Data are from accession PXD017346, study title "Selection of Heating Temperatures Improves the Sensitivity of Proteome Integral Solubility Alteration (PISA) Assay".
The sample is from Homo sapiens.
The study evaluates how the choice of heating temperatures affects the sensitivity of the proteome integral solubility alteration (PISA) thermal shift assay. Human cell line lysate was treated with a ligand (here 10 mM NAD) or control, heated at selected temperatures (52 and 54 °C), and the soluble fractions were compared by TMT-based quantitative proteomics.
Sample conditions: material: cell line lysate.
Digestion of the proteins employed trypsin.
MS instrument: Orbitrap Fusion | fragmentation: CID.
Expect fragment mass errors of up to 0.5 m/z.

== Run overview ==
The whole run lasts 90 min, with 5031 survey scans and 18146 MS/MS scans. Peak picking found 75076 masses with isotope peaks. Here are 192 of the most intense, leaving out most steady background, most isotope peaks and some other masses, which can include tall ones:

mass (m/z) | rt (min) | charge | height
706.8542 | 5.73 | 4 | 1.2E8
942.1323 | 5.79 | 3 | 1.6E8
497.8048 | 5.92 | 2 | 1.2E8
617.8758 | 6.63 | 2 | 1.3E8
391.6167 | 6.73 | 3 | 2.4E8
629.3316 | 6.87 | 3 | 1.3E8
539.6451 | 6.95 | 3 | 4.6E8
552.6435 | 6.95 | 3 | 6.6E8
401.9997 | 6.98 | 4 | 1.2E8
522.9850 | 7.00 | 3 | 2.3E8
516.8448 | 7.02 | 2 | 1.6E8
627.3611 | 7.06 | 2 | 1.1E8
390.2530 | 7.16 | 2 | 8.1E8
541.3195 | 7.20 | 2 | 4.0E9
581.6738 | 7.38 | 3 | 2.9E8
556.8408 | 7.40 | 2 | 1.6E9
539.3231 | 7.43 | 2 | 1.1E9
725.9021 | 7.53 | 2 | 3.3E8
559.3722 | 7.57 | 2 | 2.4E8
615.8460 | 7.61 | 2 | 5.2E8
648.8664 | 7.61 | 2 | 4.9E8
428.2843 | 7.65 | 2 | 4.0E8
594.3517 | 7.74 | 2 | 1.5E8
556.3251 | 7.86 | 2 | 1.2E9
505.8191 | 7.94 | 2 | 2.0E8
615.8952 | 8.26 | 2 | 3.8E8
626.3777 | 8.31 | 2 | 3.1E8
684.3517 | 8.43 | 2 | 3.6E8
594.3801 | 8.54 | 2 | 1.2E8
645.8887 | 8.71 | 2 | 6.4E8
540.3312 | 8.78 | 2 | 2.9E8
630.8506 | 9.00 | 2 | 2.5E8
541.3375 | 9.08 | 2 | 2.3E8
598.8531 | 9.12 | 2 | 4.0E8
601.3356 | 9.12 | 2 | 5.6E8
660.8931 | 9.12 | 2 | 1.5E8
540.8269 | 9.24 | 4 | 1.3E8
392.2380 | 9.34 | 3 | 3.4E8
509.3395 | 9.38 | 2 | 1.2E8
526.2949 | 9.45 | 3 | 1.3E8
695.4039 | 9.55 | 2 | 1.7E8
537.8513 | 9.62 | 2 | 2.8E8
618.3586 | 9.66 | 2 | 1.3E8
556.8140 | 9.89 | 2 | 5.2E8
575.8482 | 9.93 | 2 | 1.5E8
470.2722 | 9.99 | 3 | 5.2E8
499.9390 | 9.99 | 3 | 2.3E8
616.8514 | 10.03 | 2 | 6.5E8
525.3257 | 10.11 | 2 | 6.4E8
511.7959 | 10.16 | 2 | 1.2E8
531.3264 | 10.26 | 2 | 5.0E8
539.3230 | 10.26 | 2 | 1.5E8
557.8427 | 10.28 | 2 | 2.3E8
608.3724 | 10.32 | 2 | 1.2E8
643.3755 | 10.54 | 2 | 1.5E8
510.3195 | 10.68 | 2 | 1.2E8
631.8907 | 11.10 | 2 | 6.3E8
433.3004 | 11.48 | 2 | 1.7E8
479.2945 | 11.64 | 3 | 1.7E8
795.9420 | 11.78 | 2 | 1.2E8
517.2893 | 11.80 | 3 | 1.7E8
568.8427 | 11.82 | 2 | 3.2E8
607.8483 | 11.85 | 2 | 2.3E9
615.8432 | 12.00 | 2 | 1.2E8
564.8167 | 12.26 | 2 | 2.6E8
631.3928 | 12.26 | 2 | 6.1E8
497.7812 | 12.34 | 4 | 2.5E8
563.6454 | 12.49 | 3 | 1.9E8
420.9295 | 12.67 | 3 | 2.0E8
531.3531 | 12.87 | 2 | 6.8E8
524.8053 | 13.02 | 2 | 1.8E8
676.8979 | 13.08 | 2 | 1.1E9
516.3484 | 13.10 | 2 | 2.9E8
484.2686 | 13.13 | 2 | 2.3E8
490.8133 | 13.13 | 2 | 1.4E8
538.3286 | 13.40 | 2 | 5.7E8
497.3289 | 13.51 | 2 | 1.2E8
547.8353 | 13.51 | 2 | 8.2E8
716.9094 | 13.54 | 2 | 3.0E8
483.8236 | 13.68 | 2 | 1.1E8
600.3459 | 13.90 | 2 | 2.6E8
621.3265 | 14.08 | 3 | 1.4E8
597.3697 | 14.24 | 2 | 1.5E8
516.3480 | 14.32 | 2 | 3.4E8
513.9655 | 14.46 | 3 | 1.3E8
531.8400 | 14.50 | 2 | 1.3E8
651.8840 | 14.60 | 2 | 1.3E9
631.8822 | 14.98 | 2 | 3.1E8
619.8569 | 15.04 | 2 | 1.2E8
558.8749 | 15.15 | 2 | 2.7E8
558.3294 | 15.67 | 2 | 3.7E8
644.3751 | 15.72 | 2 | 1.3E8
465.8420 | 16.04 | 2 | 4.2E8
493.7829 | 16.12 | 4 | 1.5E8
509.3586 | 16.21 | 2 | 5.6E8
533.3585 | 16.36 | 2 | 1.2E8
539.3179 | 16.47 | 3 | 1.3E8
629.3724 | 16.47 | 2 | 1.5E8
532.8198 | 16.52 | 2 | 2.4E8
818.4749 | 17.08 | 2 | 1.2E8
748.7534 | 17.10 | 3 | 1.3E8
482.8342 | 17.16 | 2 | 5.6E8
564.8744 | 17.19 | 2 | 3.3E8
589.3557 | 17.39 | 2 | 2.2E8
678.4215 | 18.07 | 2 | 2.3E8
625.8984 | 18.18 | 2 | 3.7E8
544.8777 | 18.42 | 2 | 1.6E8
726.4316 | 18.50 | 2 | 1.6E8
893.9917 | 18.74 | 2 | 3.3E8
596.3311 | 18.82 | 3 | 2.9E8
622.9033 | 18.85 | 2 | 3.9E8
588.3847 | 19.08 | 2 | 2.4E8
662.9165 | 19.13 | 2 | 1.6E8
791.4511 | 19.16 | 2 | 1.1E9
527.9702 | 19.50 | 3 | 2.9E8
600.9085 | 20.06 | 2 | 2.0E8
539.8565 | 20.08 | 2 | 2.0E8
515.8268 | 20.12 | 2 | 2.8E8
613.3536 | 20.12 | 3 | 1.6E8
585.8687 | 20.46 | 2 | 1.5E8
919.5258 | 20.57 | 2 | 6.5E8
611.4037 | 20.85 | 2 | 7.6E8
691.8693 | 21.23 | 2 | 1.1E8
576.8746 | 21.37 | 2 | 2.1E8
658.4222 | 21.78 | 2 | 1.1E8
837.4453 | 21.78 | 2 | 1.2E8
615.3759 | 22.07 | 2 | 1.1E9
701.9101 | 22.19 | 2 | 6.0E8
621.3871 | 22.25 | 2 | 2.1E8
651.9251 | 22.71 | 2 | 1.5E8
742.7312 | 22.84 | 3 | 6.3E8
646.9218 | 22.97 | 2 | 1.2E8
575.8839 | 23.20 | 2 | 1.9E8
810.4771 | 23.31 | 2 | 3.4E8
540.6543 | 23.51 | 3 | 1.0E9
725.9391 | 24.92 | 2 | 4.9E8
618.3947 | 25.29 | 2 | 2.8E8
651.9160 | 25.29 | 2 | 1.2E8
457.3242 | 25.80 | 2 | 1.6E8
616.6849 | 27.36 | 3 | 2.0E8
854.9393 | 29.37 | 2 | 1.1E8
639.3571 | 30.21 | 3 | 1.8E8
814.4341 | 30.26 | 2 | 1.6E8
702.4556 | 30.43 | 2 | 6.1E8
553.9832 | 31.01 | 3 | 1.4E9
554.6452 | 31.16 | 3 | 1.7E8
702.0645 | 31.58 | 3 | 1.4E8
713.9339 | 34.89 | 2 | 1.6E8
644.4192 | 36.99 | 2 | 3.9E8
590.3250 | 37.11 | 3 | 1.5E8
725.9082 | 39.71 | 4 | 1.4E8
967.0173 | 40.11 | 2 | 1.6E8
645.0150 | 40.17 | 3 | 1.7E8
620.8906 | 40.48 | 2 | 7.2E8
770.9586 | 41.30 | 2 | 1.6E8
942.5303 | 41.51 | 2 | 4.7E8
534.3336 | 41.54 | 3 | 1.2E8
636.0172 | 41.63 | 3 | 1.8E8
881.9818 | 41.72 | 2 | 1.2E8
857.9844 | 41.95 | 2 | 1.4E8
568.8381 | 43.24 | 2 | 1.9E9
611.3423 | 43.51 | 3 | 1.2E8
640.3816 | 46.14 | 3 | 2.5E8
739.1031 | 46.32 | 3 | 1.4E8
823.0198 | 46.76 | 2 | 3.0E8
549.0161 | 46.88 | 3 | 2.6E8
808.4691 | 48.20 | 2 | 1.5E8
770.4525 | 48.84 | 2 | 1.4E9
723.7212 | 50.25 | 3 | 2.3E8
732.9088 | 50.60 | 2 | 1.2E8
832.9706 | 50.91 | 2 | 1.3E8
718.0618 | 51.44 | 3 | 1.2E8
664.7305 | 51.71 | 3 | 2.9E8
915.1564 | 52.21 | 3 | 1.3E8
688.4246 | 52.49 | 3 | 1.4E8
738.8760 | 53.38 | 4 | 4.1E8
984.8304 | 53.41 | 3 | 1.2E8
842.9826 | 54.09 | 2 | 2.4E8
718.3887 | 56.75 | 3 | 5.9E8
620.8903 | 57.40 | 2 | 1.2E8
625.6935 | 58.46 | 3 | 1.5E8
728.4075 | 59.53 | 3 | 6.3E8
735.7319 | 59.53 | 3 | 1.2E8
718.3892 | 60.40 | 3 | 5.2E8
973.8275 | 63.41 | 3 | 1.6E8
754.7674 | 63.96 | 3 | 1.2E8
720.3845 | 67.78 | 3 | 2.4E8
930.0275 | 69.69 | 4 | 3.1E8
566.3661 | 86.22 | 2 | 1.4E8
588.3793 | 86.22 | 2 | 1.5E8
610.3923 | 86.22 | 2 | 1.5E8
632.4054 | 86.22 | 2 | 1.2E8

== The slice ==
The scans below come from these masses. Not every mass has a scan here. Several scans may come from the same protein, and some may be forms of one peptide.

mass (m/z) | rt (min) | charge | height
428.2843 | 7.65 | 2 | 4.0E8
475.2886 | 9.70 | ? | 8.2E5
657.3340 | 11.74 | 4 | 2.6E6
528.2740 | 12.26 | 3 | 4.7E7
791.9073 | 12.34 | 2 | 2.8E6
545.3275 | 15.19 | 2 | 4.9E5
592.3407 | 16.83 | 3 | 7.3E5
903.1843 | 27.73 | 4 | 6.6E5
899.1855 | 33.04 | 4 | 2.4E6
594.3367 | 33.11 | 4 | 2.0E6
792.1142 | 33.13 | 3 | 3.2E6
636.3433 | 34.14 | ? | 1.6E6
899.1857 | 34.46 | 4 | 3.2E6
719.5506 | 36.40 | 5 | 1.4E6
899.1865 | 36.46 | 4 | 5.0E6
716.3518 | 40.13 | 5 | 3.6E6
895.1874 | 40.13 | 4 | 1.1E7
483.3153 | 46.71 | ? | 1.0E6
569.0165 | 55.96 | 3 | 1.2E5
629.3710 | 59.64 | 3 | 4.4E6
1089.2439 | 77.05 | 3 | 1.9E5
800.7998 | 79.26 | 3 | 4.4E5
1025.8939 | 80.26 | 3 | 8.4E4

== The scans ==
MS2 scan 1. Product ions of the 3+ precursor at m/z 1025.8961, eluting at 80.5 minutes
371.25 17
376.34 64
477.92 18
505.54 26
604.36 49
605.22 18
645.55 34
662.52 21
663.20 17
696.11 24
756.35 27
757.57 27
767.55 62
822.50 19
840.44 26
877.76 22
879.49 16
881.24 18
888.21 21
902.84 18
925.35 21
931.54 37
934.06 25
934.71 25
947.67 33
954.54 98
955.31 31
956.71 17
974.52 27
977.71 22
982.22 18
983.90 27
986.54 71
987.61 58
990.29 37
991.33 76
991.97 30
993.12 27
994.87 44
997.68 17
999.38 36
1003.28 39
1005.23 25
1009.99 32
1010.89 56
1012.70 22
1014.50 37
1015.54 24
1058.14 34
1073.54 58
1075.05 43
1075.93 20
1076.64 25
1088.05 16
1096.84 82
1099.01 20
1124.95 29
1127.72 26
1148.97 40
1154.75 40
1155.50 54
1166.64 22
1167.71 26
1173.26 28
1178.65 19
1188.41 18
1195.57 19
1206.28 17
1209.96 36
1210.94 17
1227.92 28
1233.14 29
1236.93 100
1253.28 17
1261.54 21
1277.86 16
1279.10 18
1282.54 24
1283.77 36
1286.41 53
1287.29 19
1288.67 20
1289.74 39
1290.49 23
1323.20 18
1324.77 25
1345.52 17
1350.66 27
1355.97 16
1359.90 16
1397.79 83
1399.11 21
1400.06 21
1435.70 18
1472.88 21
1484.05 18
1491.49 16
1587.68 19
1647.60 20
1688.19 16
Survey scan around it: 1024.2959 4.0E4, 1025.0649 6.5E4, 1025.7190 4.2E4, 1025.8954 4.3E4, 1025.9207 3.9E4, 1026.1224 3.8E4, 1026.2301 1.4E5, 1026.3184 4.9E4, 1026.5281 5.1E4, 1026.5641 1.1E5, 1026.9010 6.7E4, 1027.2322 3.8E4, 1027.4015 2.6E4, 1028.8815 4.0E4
First choice: [TMT6plex]-EALSDLQSPLNPC[Carbamidomethyl]VILSELYVEK[TMT6plex]
Conf.: 99%
Other contenders: none
Source protein: Phosphatidylinositol 4,5-bisphosphate 3-kinase catalytic subunit beta isoform (PIK3CB, P42338)
Peak labels:
376.34,y1
505.54,y6++ or y2
604.36,y3
605.22,y3 iso1
767.55,y4
840.44,b6-H2O or y12++
877.76,b14++
888.21,y13-H2O++
934.06,b15++
986.54,b7
1073.54,b8
1096.84,y7
1155.50,b19++
1227.92,b20-H2O++
1236.93,b20++
1283.77,b10
1286.41,b21++
1397.79,b11

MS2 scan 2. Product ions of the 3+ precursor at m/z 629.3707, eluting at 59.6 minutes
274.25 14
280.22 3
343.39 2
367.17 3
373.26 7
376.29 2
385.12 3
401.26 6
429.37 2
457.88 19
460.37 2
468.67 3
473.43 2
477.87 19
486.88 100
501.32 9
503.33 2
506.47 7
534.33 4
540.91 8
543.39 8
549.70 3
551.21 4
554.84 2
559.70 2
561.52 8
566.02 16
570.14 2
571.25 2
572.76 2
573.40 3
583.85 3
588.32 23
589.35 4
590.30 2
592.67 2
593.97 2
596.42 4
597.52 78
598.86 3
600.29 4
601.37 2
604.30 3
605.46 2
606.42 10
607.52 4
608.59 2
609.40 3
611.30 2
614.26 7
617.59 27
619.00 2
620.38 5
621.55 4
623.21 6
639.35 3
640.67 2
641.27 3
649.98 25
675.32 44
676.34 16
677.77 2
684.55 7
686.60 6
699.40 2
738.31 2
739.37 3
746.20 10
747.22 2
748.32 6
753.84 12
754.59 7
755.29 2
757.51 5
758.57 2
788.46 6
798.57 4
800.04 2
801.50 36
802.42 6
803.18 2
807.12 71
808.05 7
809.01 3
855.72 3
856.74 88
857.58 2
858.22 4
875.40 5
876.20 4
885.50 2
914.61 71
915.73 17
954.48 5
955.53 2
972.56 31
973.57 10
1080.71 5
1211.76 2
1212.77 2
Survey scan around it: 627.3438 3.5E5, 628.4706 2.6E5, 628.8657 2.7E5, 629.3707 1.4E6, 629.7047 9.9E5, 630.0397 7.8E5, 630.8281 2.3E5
First choice: [TMT6plex]-MVLLDLPSISSQVVR
Conf.: 99%
Other contenders: none
Source protein: Vacuolar protein sorting-associated protein 53 homolog (VPS53, Q5VIR6)
Peak labels:
274.25,y2
373.26,y3
457.88,b6++
460.37,b2
477.87,y9-H2O++
486.88,y9++
501.32,y4
540.91,b8-H2O++
543.39,y10++
573.40,b3
588.32,y5
589.35,y5 iso1
597.52,b9-H2O++
606.42,b9++
649.98,b10++
675.32,y6
676.34,y6 iso1
686.60,b4
788.46,y7
801.50,b5
802.42,b5 iso1
807.12,b13++
856.74,b14++
914.61,b6
915.73,b6 iso1
972.56,y9
973.57,y9 iso1
1211.76,b9

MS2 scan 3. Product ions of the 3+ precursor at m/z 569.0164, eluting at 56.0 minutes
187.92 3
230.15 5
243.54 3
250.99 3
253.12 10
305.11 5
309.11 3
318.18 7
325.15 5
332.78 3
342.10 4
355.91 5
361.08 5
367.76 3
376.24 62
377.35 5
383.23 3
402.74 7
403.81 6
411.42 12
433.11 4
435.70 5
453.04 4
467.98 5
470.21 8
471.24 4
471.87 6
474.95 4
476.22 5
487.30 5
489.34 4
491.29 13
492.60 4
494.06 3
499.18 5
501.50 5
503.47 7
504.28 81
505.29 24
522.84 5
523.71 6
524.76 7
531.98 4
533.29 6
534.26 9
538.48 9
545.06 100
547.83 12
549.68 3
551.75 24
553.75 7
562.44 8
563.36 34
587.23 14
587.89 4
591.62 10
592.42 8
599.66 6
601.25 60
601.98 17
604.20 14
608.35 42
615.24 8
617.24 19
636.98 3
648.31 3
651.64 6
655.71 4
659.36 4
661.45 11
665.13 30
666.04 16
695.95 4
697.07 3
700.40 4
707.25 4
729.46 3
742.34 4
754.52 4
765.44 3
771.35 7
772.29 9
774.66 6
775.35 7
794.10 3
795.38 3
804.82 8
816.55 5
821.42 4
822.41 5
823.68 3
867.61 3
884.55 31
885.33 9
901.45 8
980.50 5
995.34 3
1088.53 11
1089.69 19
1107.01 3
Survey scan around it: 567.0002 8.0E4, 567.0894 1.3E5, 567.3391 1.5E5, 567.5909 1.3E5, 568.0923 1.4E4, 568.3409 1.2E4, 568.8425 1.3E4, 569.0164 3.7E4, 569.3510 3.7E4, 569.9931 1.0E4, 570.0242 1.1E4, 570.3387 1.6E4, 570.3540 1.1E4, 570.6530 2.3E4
First choice: [TMT6plex]-VLESLIGM[Oxidation]IQK[TMT6plex]
Conf.: 99%
Other contenders: none
Source protein: Protein LTO1 homolog (LTO1, Q8WV07)
Peak labels:
253.12,y2++
376.24,y1
377.35,y1 iso1
411.42,y5++
487.30,y2-NH3
504.28,y2
505.29,y2 iso1
545.06,b8++
563.36,p-H2O+++
601.25,b9++
617.24,y3
665.13,b10++
771.35,b5
821.42,y5
884.55,b6
1088.53,b8

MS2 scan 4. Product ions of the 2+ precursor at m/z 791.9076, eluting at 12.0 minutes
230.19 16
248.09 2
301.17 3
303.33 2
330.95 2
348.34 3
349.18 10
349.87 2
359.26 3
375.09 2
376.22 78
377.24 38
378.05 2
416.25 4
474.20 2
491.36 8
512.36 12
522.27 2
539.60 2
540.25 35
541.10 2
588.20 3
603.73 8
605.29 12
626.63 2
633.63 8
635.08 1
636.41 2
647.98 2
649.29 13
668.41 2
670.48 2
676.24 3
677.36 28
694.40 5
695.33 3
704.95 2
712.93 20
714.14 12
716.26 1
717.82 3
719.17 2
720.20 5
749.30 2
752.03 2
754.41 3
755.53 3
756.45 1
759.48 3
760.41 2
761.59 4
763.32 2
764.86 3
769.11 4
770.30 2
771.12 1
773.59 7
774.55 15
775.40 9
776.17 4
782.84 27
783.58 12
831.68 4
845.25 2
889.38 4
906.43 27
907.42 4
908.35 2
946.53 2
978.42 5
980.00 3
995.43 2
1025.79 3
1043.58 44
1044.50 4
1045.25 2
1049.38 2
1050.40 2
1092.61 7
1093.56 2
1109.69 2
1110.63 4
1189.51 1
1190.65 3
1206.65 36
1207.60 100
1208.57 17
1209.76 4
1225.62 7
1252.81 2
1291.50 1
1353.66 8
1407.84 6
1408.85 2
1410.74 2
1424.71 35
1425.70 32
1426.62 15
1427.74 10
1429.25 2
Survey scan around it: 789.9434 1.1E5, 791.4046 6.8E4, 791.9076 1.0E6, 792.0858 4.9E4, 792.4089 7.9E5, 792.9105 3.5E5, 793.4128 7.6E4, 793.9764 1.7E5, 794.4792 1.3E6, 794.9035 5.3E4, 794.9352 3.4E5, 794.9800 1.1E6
First choice: [TMT6plex]-FYHDWNDK[TMT6plex]
Conf.: 99%
Other contenders: none
Source protein: Obg-like ATPase 1 (OLA1, Q9NTK5)
Peak labels:
349.18,a1
359.26,y1-NH3
376.22,y1
474.20,y2-NH3
491.36,y2
512.36,a2
540.25,b2
541.10,b2 iso1
605.29,y3
649.29,a3
677.36,b3
774.55,b4-H2O or y4-NH3
782.84,p-H2O++
889.38,y5-NH3
906.43,y5
907.42,y5 iso1
978.42,b5
1043.58,y6
1044.50,y6 iso1
1092.61,b6
1093.56,b6 iso1
1190.65,b7-NH3
1206.65,y7
1207.60,b7
1208.57,b7 iso1

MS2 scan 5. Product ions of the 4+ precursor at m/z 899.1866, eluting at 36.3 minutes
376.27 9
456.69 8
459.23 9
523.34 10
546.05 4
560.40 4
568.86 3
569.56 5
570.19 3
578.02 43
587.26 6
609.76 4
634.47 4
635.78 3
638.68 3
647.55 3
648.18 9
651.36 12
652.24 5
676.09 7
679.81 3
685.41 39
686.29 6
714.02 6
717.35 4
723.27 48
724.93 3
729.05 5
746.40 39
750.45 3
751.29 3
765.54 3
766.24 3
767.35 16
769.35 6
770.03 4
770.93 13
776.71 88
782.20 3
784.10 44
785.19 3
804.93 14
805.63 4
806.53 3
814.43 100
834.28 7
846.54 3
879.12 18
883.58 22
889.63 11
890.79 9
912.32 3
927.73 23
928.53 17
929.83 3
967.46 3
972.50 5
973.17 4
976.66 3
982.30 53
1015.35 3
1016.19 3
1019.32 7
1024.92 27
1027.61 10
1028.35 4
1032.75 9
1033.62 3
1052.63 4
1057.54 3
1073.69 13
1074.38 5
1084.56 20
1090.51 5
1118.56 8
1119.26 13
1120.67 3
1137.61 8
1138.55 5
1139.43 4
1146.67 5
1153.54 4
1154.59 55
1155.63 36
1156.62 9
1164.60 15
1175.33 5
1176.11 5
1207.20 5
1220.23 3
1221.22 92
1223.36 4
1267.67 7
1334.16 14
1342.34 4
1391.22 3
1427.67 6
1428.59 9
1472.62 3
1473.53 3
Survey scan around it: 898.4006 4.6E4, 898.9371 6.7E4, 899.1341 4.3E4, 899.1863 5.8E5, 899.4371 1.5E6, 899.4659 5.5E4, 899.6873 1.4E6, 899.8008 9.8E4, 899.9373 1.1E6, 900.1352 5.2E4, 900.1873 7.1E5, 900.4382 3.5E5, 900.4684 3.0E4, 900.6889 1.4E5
First choice: [TMT6plex]-NARPEDLMNMQHC[Carbamidomethyl]NLLC[Carbamidomethyl]LPENYQM[Oxidation]K[TMT6plex]
Conf.: 99%
Other contenders: none
Source protein: N-alpha-acetyltransferase 10 (NAA10, P41227)
Peak labels:
376.27,y1
523.34,y2
578.02,y7++
651.36,y3
652.24,y3 iso1
685.41,b15+++
723.27,b16+++
776.71,b17+++
814.43,y4
889.63,b20+++
1027.61,b15++
1057.54,y6
1073.69,b24+++
1137.61,y7-NH3
1154.59,y7
1155.63,y7 iso1
1267.67,y8
1427.67,y9

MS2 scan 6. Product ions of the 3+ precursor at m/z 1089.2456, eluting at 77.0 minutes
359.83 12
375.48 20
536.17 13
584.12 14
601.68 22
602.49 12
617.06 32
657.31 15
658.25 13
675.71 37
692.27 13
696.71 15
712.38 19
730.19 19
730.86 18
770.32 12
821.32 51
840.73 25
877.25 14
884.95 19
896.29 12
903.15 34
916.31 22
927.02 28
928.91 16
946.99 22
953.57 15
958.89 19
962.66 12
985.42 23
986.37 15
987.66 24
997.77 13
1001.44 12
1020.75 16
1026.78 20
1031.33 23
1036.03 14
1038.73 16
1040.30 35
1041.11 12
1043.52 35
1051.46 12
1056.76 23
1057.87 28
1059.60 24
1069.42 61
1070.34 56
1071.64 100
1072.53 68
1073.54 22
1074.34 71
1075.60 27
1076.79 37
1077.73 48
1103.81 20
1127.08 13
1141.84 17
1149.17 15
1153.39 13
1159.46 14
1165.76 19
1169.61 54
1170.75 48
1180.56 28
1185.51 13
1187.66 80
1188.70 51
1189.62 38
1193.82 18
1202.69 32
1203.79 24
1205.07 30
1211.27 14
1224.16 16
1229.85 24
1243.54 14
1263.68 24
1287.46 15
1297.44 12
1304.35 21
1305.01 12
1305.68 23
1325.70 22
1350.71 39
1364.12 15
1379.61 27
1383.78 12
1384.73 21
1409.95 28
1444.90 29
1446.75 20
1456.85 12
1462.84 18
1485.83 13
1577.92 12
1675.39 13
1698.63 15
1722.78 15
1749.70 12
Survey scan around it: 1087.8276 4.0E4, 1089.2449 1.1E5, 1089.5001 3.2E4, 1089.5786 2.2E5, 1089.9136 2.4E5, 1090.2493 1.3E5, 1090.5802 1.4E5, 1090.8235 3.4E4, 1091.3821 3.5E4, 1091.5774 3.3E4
First choice: [TMT6plex]-LNSIMQASLPVQEYLFMPFDQAHK[TMT6plex]
Conf.: 99%
Other contenders: none
Source protein: THO complex subunit 5 (THOC5, Q13769)
Peak labels:
657.31,b4
675.71,y9++
712.38,y4
821.32,b13++
987.66,b7
1040.30,y15++
1071.64,y7
1072.53,y7 iso1
1169.61,b9-H2O
1170.75,b9-H2O iso1
1187.66,b9
1188.70,b9 iso1
1202.69,y8
1203.79,y8 iso1
1211.27,b19-H2O++
1383.78,b11
1462.84,y10

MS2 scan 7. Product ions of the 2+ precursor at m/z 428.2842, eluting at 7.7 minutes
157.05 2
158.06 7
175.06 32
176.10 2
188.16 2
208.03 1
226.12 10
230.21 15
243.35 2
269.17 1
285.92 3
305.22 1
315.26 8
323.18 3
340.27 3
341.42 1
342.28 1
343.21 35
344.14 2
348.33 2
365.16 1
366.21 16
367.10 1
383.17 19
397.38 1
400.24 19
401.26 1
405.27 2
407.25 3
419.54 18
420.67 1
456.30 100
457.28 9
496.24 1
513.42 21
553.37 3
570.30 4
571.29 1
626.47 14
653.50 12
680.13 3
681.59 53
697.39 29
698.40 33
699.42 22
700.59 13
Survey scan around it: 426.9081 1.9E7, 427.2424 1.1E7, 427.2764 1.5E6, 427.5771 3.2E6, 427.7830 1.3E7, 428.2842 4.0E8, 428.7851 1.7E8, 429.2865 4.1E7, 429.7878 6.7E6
First choice: no confident match

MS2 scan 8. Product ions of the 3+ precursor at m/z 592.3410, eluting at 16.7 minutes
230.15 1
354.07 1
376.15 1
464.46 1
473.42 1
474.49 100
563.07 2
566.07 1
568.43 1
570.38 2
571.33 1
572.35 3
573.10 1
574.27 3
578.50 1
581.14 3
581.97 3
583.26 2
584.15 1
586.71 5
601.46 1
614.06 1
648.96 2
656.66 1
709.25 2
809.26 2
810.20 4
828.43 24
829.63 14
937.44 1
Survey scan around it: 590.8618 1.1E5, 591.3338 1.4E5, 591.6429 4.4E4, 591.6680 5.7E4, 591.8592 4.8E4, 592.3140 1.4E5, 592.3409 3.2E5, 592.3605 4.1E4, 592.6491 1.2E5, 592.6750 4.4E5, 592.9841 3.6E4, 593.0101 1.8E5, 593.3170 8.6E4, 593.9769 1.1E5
First choice: [TMT6plex]-EAAIVDPVQPQK[TMT6plex] with a sodium ion in place of a proton (+21.982 Da); the site is not settled
Conf.: 30%
Other contenders: [TMT6plex]-ALLSM[Oxidation]C[Carbamidomethyl]QRPPK[TMT6plex] (prob. 25%); something else (prob. 45%)
The evidence is split between these peptides.
Source protein: Hydroxyacylglutathione hydrolase, mitochondrial (HAGH, Q16775), if the peptide is right
Peak labels for the leading candidate:
474.49,b7++
572.35,y8-H2O++
581.14,y8++
586.71,p-H2O+++
709.25,y11++
828.43,y5
829.63,y5 iso1

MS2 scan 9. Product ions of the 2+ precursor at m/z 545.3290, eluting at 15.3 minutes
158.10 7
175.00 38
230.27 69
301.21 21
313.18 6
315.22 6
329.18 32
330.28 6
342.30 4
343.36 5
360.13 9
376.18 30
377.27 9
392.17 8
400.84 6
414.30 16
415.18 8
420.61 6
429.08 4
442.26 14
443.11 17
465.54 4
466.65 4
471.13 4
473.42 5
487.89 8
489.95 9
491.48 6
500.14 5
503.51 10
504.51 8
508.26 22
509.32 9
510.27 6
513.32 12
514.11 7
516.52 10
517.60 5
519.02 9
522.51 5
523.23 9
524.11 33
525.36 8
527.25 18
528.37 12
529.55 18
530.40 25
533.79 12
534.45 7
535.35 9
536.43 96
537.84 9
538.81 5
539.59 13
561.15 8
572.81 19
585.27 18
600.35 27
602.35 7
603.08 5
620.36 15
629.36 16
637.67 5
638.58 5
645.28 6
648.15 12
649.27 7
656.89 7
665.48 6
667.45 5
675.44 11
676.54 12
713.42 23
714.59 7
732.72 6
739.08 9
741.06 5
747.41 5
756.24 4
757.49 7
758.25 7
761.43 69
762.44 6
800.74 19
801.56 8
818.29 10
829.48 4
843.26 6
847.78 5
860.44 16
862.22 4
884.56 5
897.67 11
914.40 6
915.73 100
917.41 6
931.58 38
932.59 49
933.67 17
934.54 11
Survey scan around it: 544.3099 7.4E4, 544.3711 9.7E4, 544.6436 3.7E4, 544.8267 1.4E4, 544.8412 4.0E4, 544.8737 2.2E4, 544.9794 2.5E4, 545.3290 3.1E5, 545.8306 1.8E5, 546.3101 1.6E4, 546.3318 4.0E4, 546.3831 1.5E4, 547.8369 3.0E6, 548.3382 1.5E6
First choice: [TMT6plex]-VLSALSDR
Conf.: 99%
Other contenders: none
Source protein: Gamma-tubulin complex component 6 (TUBGCP6, Q96RT7)
Peak labels:
158.10,y1-NH3
175.00,y1
301.21,a1
329.18,b1
360.13,y3-NH3
414.30,a2
442.26,b2
529.55,b3
536.43,p-H2O++
561.15,y5
600.35,b4
648.15,y6
649.27,y6 iso1
713.42,b5
714.59,b5 iso1
761.43,y7
762.44,y7 iso1
915.73,b7

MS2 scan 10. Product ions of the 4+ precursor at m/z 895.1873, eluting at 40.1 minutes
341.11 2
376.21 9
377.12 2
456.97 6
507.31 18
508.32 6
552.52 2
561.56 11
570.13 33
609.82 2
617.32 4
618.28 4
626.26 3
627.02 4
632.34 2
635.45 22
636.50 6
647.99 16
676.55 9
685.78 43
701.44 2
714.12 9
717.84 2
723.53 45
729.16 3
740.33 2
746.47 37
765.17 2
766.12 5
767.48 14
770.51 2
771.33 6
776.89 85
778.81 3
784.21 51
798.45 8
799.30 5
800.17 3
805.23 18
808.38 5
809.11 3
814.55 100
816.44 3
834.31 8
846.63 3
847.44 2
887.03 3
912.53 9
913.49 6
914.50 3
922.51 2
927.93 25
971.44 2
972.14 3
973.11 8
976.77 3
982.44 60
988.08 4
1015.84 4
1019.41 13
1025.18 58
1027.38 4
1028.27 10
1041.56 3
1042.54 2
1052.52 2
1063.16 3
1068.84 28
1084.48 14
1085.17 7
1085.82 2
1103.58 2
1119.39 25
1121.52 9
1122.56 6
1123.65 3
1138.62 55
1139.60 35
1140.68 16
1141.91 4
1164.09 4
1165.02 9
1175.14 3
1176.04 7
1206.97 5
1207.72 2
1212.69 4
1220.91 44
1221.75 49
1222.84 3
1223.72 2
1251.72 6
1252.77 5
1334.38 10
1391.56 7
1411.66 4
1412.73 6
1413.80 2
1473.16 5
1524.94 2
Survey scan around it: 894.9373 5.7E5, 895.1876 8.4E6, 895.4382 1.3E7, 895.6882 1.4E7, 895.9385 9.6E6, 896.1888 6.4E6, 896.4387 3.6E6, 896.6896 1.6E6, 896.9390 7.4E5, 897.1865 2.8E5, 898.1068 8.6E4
Relative to scan 5, the neutral mass is about 16.00 Da lighter. The peaks in common include that scan's b15+++ and y1. Moved by the same mass: scan 5's y2 to 507.31, y3 to 635.45, y4 to 798.45, y6 to 1041.56, y7 to 1138.62.
First choice: [TMT6plex]-NARPEDLMNMQHC[Carbamidomethyl]NLLC[Carbamidomethyl]LPENYQMK[TMT6plex]
Conf.: 99%
Other contenders: none
Source protein: N-alpha-acetyltransferase 10 (NAA10, P41227)
Peak labels:
376.21,y1
377.12,y1 iso1
507.31,y2
508.32,y2 iso1
635.45,y3
636.50,y3 iso1
647.99,b14+++
685.78,b15+++
798.45,y4
799.30,y4 iso1
814.55,b18+++
912.53,y5 or b6
927.93,y20+++ or b21+++
1025.18,y14++
1041.56,y6
1042.54,y6 iso1
1084.48,b16++
1121.52,y7-NH3
1122.56,y7-NH3 iso1
1138.62,y7
1139.60,y7 iso1
1164.09,b17++
1220.91,b18++
1251.72,y8
1252.77,y8 iso1
1411.66,y9

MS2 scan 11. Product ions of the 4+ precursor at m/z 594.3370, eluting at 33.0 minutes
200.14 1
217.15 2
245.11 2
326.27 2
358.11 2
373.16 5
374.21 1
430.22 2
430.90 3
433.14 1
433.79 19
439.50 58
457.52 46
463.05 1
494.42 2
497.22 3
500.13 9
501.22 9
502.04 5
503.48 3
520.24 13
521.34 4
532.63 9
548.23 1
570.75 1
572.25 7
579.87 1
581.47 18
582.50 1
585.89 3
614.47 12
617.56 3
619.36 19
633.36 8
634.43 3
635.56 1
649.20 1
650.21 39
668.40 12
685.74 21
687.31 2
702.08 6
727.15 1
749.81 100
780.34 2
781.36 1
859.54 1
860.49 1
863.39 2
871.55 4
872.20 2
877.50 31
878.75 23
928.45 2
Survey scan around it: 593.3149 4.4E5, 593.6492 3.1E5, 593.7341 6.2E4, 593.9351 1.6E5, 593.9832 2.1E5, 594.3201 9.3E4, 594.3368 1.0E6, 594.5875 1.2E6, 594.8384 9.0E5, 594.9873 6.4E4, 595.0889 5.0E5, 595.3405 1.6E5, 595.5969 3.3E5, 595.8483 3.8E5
First choice: [TMT6plex]-APPRPGPVPEAAQPFLFTPR
Conf.: 99%
Other contenders: none
Source protein: Myosin-14 (MYH14, Q7Z406)
Peak labels:
373.16,y3
374.21,y3 iso1
439.50,y7++
501.22,b8++
520.24,y4
521.34,y4 iso1
614.47,b10++
633.36,y5
650.21,b11++
685.74,b12++
749.81,b13++
780.34,y6
871.55,b15++
877.50,y7

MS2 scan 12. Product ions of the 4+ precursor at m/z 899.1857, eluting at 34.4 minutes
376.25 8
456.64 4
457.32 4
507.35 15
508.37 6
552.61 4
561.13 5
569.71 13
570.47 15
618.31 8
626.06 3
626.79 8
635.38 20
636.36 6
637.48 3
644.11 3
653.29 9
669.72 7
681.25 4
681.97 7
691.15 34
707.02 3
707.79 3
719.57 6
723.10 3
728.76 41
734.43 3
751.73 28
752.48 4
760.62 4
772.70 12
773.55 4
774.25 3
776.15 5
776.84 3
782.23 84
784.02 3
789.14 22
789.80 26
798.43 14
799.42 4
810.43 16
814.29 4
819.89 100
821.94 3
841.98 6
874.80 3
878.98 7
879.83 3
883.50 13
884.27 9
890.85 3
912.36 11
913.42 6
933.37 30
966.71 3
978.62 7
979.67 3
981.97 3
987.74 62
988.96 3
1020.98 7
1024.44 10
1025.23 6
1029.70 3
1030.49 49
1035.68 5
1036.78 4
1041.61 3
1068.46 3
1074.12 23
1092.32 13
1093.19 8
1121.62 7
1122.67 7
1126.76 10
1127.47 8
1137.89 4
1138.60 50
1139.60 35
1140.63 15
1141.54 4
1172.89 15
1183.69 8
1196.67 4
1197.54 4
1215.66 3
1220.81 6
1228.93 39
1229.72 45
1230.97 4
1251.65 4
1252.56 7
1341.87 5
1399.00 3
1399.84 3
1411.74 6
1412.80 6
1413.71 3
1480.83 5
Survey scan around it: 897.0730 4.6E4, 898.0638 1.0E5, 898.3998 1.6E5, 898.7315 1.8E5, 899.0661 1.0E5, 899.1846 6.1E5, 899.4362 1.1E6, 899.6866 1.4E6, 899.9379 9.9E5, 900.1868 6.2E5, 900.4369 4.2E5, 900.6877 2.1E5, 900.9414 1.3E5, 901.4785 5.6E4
Against scan 10, the neutral mass is about 15.99 Da heavier. Shared peaks include that scan's y1, y2, y3, y4, y6, y7, y8 and y9. Moved by the same mass, divided by the ion's charge: that scan's b14+++ to 653.29, b15+++ to 691.15, b16++ to 1092.32, b18++ to 1228.93.
First choice: [TMT6plex]-NARPEDLM[Oxidation]NMQHC[Carbamidomethyl]NLLC[Carbamidomethyl]LPENYQMK[TMT6plex]
Conf.: 75%
Other contenders: [TMT6plex]-NARPEDLMNM[Oxidation]QHC[Carbamidomethyl]NLLC[Carbamidomethyl]LPENYQMK[TMT6plex] (prob. 25%)
The fragments leave the site open.
Source protein: N-alpha-acetyltransferase 10 (NAA10, P41227)
Peak labels for the leading candidate:
376.25,y1
507.35,y2
508.37,y2 iso1
635.38,y3
636.36,y3 iso1
653.29,b14+++
691.15,b15+++
728.76,b16+++
798.43,y4
799.42,y4 iso1
841.98,b12++
912.36,y5 or b6
933.37,y20+++
1035.68,b15++
1041.61,y6
1092.32,b16++
1138.60,y7
1139.60,y7 iso1
1228.93,b18++
1251.65,y8
1411.74,y9
1412.80,y9 iso1

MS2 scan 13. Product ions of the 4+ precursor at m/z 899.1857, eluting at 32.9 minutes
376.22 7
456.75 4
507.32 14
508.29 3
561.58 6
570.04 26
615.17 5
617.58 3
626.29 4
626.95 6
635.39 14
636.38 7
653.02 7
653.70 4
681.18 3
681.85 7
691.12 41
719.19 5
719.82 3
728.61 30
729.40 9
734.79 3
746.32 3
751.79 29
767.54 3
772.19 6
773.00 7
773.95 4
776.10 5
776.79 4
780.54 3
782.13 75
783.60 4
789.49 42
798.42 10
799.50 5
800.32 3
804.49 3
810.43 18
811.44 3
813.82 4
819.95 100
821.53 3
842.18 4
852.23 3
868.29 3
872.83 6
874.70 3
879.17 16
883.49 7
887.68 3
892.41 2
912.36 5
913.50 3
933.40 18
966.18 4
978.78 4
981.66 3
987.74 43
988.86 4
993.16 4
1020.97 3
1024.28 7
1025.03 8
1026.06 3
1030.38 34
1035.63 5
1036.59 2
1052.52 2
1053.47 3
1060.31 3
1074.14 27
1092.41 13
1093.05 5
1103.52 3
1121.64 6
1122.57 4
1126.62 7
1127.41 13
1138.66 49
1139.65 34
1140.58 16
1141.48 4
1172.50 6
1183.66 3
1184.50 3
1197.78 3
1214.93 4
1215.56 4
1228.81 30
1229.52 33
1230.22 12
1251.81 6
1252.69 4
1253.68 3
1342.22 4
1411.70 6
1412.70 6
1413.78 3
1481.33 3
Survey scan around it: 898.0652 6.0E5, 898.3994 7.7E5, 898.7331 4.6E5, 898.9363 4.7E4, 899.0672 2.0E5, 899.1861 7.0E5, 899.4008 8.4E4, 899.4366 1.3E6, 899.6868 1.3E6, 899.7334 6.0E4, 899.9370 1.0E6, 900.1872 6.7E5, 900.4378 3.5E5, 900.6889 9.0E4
Relative to scan 10, this peptide measures about 15.99 Da heavier. Recurring here: scan 10's y1, y2, y3, y4, y7, y8, y9 and y14++. Shifted by that mass, divided by the ion's charge: scan 10's b15+++ to 691.12, b16++ to 1092.41, b18++ to 1228.81.
First choice: [TMT6plex]-NARPEDLMNM[Oxidation]QHC[Carbamidomethyl]NLLC[Carbamidomethyl]LPENYQMK[TMT6plex]
Conf.: 55%
Other contenders: [TMT6plex]-NARPEDLM[Oxidation]NMQHC[Carbamidomethyl]NLLC[Carbamidomethyl]LPENYQMK[TMT6plex] (prob. 45%)
The fragments leave the site open.
Source protein: N-alpha-acetyltransferase 10 (NAA10, P41227)
Peak labels for the leading candidate:
376.22,y1
507.32,y2
508.29,y2 iso1
570.04,y7++ or b8-H2O++
635.39,y3
636.38,y3 iso1
691.12,b15+++
728.61,b16+++
782.13,b17+++
798.42,y4
799.50,y4 iso1
933.40,y20+++
1025.03,y14++
1092.41,b16++
1138.66,y7
1139.65,y7 iso1
1228.81,b18++
1251.81,y8
1411.70,y9
1412.70,y9 iso1

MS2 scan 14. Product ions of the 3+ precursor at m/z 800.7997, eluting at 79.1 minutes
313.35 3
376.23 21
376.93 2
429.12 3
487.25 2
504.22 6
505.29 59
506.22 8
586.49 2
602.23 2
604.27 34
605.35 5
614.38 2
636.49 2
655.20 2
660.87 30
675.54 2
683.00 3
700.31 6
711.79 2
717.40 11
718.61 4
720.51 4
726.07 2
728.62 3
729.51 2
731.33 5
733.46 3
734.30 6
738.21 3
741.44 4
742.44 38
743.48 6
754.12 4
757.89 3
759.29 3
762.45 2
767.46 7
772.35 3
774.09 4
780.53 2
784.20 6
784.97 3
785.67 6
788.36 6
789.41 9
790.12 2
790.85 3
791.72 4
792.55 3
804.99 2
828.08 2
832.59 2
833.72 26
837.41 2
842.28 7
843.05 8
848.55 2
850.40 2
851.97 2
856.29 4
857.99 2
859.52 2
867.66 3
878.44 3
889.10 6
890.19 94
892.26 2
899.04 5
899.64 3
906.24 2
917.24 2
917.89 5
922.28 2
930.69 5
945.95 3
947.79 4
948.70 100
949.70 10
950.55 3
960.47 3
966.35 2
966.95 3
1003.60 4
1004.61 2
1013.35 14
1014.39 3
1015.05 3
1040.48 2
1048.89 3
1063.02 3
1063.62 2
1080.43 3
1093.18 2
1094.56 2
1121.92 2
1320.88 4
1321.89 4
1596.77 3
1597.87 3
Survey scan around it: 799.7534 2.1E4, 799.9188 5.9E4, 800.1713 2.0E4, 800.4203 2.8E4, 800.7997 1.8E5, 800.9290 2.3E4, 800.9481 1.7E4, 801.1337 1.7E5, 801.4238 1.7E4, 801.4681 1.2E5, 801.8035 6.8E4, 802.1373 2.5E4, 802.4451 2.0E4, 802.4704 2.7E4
First choice: [TMT6plex]-LIYTPIFNEYISLVEK[TMT6plex]
Conf.: 98%
Other contenders: none
Source protein: ADP-ribosylation factor-like protein 2-binding protein (ARL2BP, Q9Y2Y0)
Peak labels:
376.23,y1
487.25,y2-H2O
505.29,y2
506.22,y2 iso1
604.27,y3
660.87,b9++
717.40,y4
720.51,b4
742.44,b10++
789.41,a5
833.72,b12-H2O++
890.19,b13-H2O++
930.69,b6
948.70,b14++
1013.35,b15++
1063.62,y7-NH3
1596.77,b11
1597.87,b11 iso1

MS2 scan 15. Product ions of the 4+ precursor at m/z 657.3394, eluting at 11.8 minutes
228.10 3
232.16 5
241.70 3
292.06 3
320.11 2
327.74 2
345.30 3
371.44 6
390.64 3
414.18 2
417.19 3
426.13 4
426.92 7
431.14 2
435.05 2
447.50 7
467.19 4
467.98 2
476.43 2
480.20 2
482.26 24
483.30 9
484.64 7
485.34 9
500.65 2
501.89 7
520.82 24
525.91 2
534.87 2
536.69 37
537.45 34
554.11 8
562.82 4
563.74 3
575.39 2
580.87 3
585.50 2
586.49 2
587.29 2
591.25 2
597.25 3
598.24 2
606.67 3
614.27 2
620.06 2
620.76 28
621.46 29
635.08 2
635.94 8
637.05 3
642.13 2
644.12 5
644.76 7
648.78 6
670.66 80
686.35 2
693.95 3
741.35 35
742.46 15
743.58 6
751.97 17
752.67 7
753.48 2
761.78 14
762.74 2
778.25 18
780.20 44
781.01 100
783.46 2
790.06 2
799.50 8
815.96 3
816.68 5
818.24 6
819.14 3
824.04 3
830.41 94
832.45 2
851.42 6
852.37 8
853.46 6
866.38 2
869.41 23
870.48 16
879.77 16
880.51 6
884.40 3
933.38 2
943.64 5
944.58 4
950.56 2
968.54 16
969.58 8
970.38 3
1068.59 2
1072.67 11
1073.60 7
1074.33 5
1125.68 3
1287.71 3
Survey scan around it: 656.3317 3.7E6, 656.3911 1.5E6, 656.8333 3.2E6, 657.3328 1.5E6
First choice: [TMT6plex]-RVQSC[Carbamidomethyl]PDPAVYGVVQSGDHIGR
Conf.: 99%
Other contenders: none
Source protein: (E3-independent) E2 ubiquitin-conjugating enzyme (UBE2O, Q9C0C9)
Peak labels:
232.16,y2
345.30,y3
482.26,y4
483.30,y4 iso1
485.34,b2
536.69,b7++
562.82,y11++
597.25,y5
620.76,b9++
670.66,b10++
693.95,y13++
741.35,y7
742.46,y7 iso1
751.97,b11++
761.78,b19+++
778.25,y15++
780.20,b12++
799.50,b20+++
830.41,b13++
851.42,y8-H2O
852.37,y8-NH3
869.41,y8
870.48,y8 iso1
879.77,b14++
943.64,b15++
968.54,y9
969.58,y9 iso1
1072.67,b7
1073.60,b7 iso1
1287.71,y12

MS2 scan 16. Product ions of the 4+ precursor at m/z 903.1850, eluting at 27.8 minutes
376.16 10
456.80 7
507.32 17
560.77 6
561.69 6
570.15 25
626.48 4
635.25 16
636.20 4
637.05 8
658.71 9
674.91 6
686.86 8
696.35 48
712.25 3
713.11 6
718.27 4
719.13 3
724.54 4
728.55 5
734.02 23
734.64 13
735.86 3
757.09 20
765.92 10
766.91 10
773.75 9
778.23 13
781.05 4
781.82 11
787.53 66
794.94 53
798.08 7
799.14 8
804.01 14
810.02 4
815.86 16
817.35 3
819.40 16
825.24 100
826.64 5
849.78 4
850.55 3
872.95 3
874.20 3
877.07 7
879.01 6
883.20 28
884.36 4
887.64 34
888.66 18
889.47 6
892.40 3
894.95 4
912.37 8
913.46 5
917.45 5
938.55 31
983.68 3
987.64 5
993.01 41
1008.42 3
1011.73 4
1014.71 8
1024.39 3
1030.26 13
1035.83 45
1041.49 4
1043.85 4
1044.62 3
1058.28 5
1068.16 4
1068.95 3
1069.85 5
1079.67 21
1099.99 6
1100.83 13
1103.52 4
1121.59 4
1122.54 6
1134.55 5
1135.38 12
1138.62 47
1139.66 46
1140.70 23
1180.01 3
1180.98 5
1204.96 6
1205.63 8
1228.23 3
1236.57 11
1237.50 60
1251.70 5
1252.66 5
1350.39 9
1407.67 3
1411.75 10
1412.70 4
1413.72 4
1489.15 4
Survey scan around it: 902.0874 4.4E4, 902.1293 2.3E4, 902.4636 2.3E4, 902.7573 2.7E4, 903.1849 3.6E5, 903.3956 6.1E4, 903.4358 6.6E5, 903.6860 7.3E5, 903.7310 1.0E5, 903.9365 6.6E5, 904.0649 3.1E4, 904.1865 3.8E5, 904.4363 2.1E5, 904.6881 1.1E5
Against scan 10, this peptide measures about 31.99 Da heavier. Recurring here: that scan's y1, y2, y3, y6, y7, y8 and y9. Shifted by that mass, divided by the ion's charge: that scan's b15+++ to 696.35, b16++ to 1099.99, b17++ to 1180.01, b18++ to 1236.57.
First choice: [TMT6plex]-NARPEDLM[Oxidation]NM[Oxidation]QHC[Carbamidomethyl]NLLC[Carbamidomethyl]LPENYQMK[TMT6plex]
Conf.: 99%
Other contenders: none
Source protein: N-alpha-acetyltransferase 10 (NAA10, P41227)
Peak labels:
376.16,y1
507.32,y2
570.15,y7++
635.25,y3
636.20,y3 iso1
696.35,b15+++
734.02,b16+++
912.37,y5 or b6
938.55,y20+++ or b21+++
1041.49,y6
1099.99,b16++
1121.59,y7-NH3
1138.62,y7
1180.01,b17++
1236.57,b18++
1251.70,y8
1252.66,y8 iso1
1411.75,y9
1412.70,y9 iso1

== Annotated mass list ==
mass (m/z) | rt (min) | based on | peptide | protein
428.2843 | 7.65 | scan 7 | unlabelled | -
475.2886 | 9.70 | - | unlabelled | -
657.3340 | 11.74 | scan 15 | [TMT6plex]-RVQSC[Carbamidomethyl]PDPAVYGVVQSGDHIGR | UBE2O
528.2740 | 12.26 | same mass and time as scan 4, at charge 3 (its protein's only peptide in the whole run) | [TMT6plex]-FYHDWNDK[TMT6plex] | OLA1 (rests on one peptide)
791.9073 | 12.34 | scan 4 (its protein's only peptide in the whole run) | [TMT6plex]-FYHDWNDK[TMT6plex] | OLA1 (rests on one peptide)
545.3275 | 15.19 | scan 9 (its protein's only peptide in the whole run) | [TMT6plex]-VLSALSDR | TUBGCP6 (rests on one peptide)
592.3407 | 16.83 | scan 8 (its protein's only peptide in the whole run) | [TMT6plex]-EAAIVDPVQPQK[TMT6plex] and a sodium ion in place of a proton (+21.982 Da), position not fixed by the fragments (only a guess) | HAGH, if the peptide is right (rests on one peptide)
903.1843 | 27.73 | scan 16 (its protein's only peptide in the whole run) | [TMT6plex]-NARPEDLM[Oxidation]NM[Oxidation]QHC[Carbamidomethyl]NLLC[Carbamidomethyl]LPENYQMK[TMT6plex] | NAA10 (rests on one peptide)
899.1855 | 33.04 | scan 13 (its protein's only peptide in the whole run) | [TMT6plex]-NARPEDLMNM[Oxidation]QHC[Carbamidomethyl]NLLC[Carbamidomethyl]LPENYQMK[TMT6plex] (site uncertain) | NAA10 (rests on one peptide)
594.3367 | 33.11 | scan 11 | [TMT6plex]-APPRPGPVPEAAQPFLFTPR | MYH14
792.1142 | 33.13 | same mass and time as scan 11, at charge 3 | [TMT6plex]-APPRPGPVPEAAQPFLFTPR | MYH14
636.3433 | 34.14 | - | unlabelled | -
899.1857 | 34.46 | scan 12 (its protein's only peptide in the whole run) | [TMT6plex]-NARPEDLM[Oxidation]NMQHC[Carbamidomethyl]NLLC[Carbamidomethyl]LPENYQMK[TMT6plex] (site uncertain) | NAA10 (rests on one peptide)
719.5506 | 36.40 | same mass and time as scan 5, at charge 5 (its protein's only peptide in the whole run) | [TMT6plex]-NARPEDLMNMQHC[Carbamidomethyl]NLLC[Carbamidomethyl]LPENYQM[Oxidation]K[TMT6plex] | NAA10 (rests on one peptide)
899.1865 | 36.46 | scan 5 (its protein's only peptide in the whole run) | [TMT6plex]-NARPEDLMNMQHC[Carbamidomethyl]NLLC[Carbamidomethyl]LPENYQM[Oxidation]K[TMT6plex] | NAA10 (rests on one peptide)
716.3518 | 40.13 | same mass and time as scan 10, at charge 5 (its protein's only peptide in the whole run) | [TMT6plex]-NARPEDLMNMQHC[Carbamidomethyl]NLLC[Carbamidomethyl]LPENYQMK[TMT6plex] | NAA10 (rests on one peptide)
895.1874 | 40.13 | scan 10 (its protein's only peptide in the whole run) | [TMT6plex]-NARPEDLMNMQHC[Carbamidomethyl]NLLC[Carbamidomethyl]LPENYQMK[TMT6plex] | NAA10 (rests on one peptide)
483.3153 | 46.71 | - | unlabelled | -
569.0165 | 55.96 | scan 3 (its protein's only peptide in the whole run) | [TMT6plex]-VLESLIGM[Oxidation]IQK[TMT6plex] | LTO1 (rests on one peptide)
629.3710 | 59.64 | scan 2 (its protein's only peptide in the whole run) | [TMT6plex]-MVLLDLPSISSQVVR | VPS53 (rests on one peptide)
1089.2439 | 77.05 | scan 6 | [TMT6plex]-LNSIMQASLPVQEYLFMPFDQAHK[TMT6plex] | THOC5
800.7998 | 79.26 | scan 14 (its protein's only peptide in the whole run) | [TMT6plex]-LIYTPIFNEYISLVEK[TMT6plex] | ARL2BP (rests on one peptide)
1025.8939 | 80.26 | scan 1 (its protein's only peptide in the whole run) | [TMT6plex]-EALSDLQSPLNPC[Carbamidomethyl]VILSELYVEK[TMT6plex] | PIK3CB (rests on one peptide)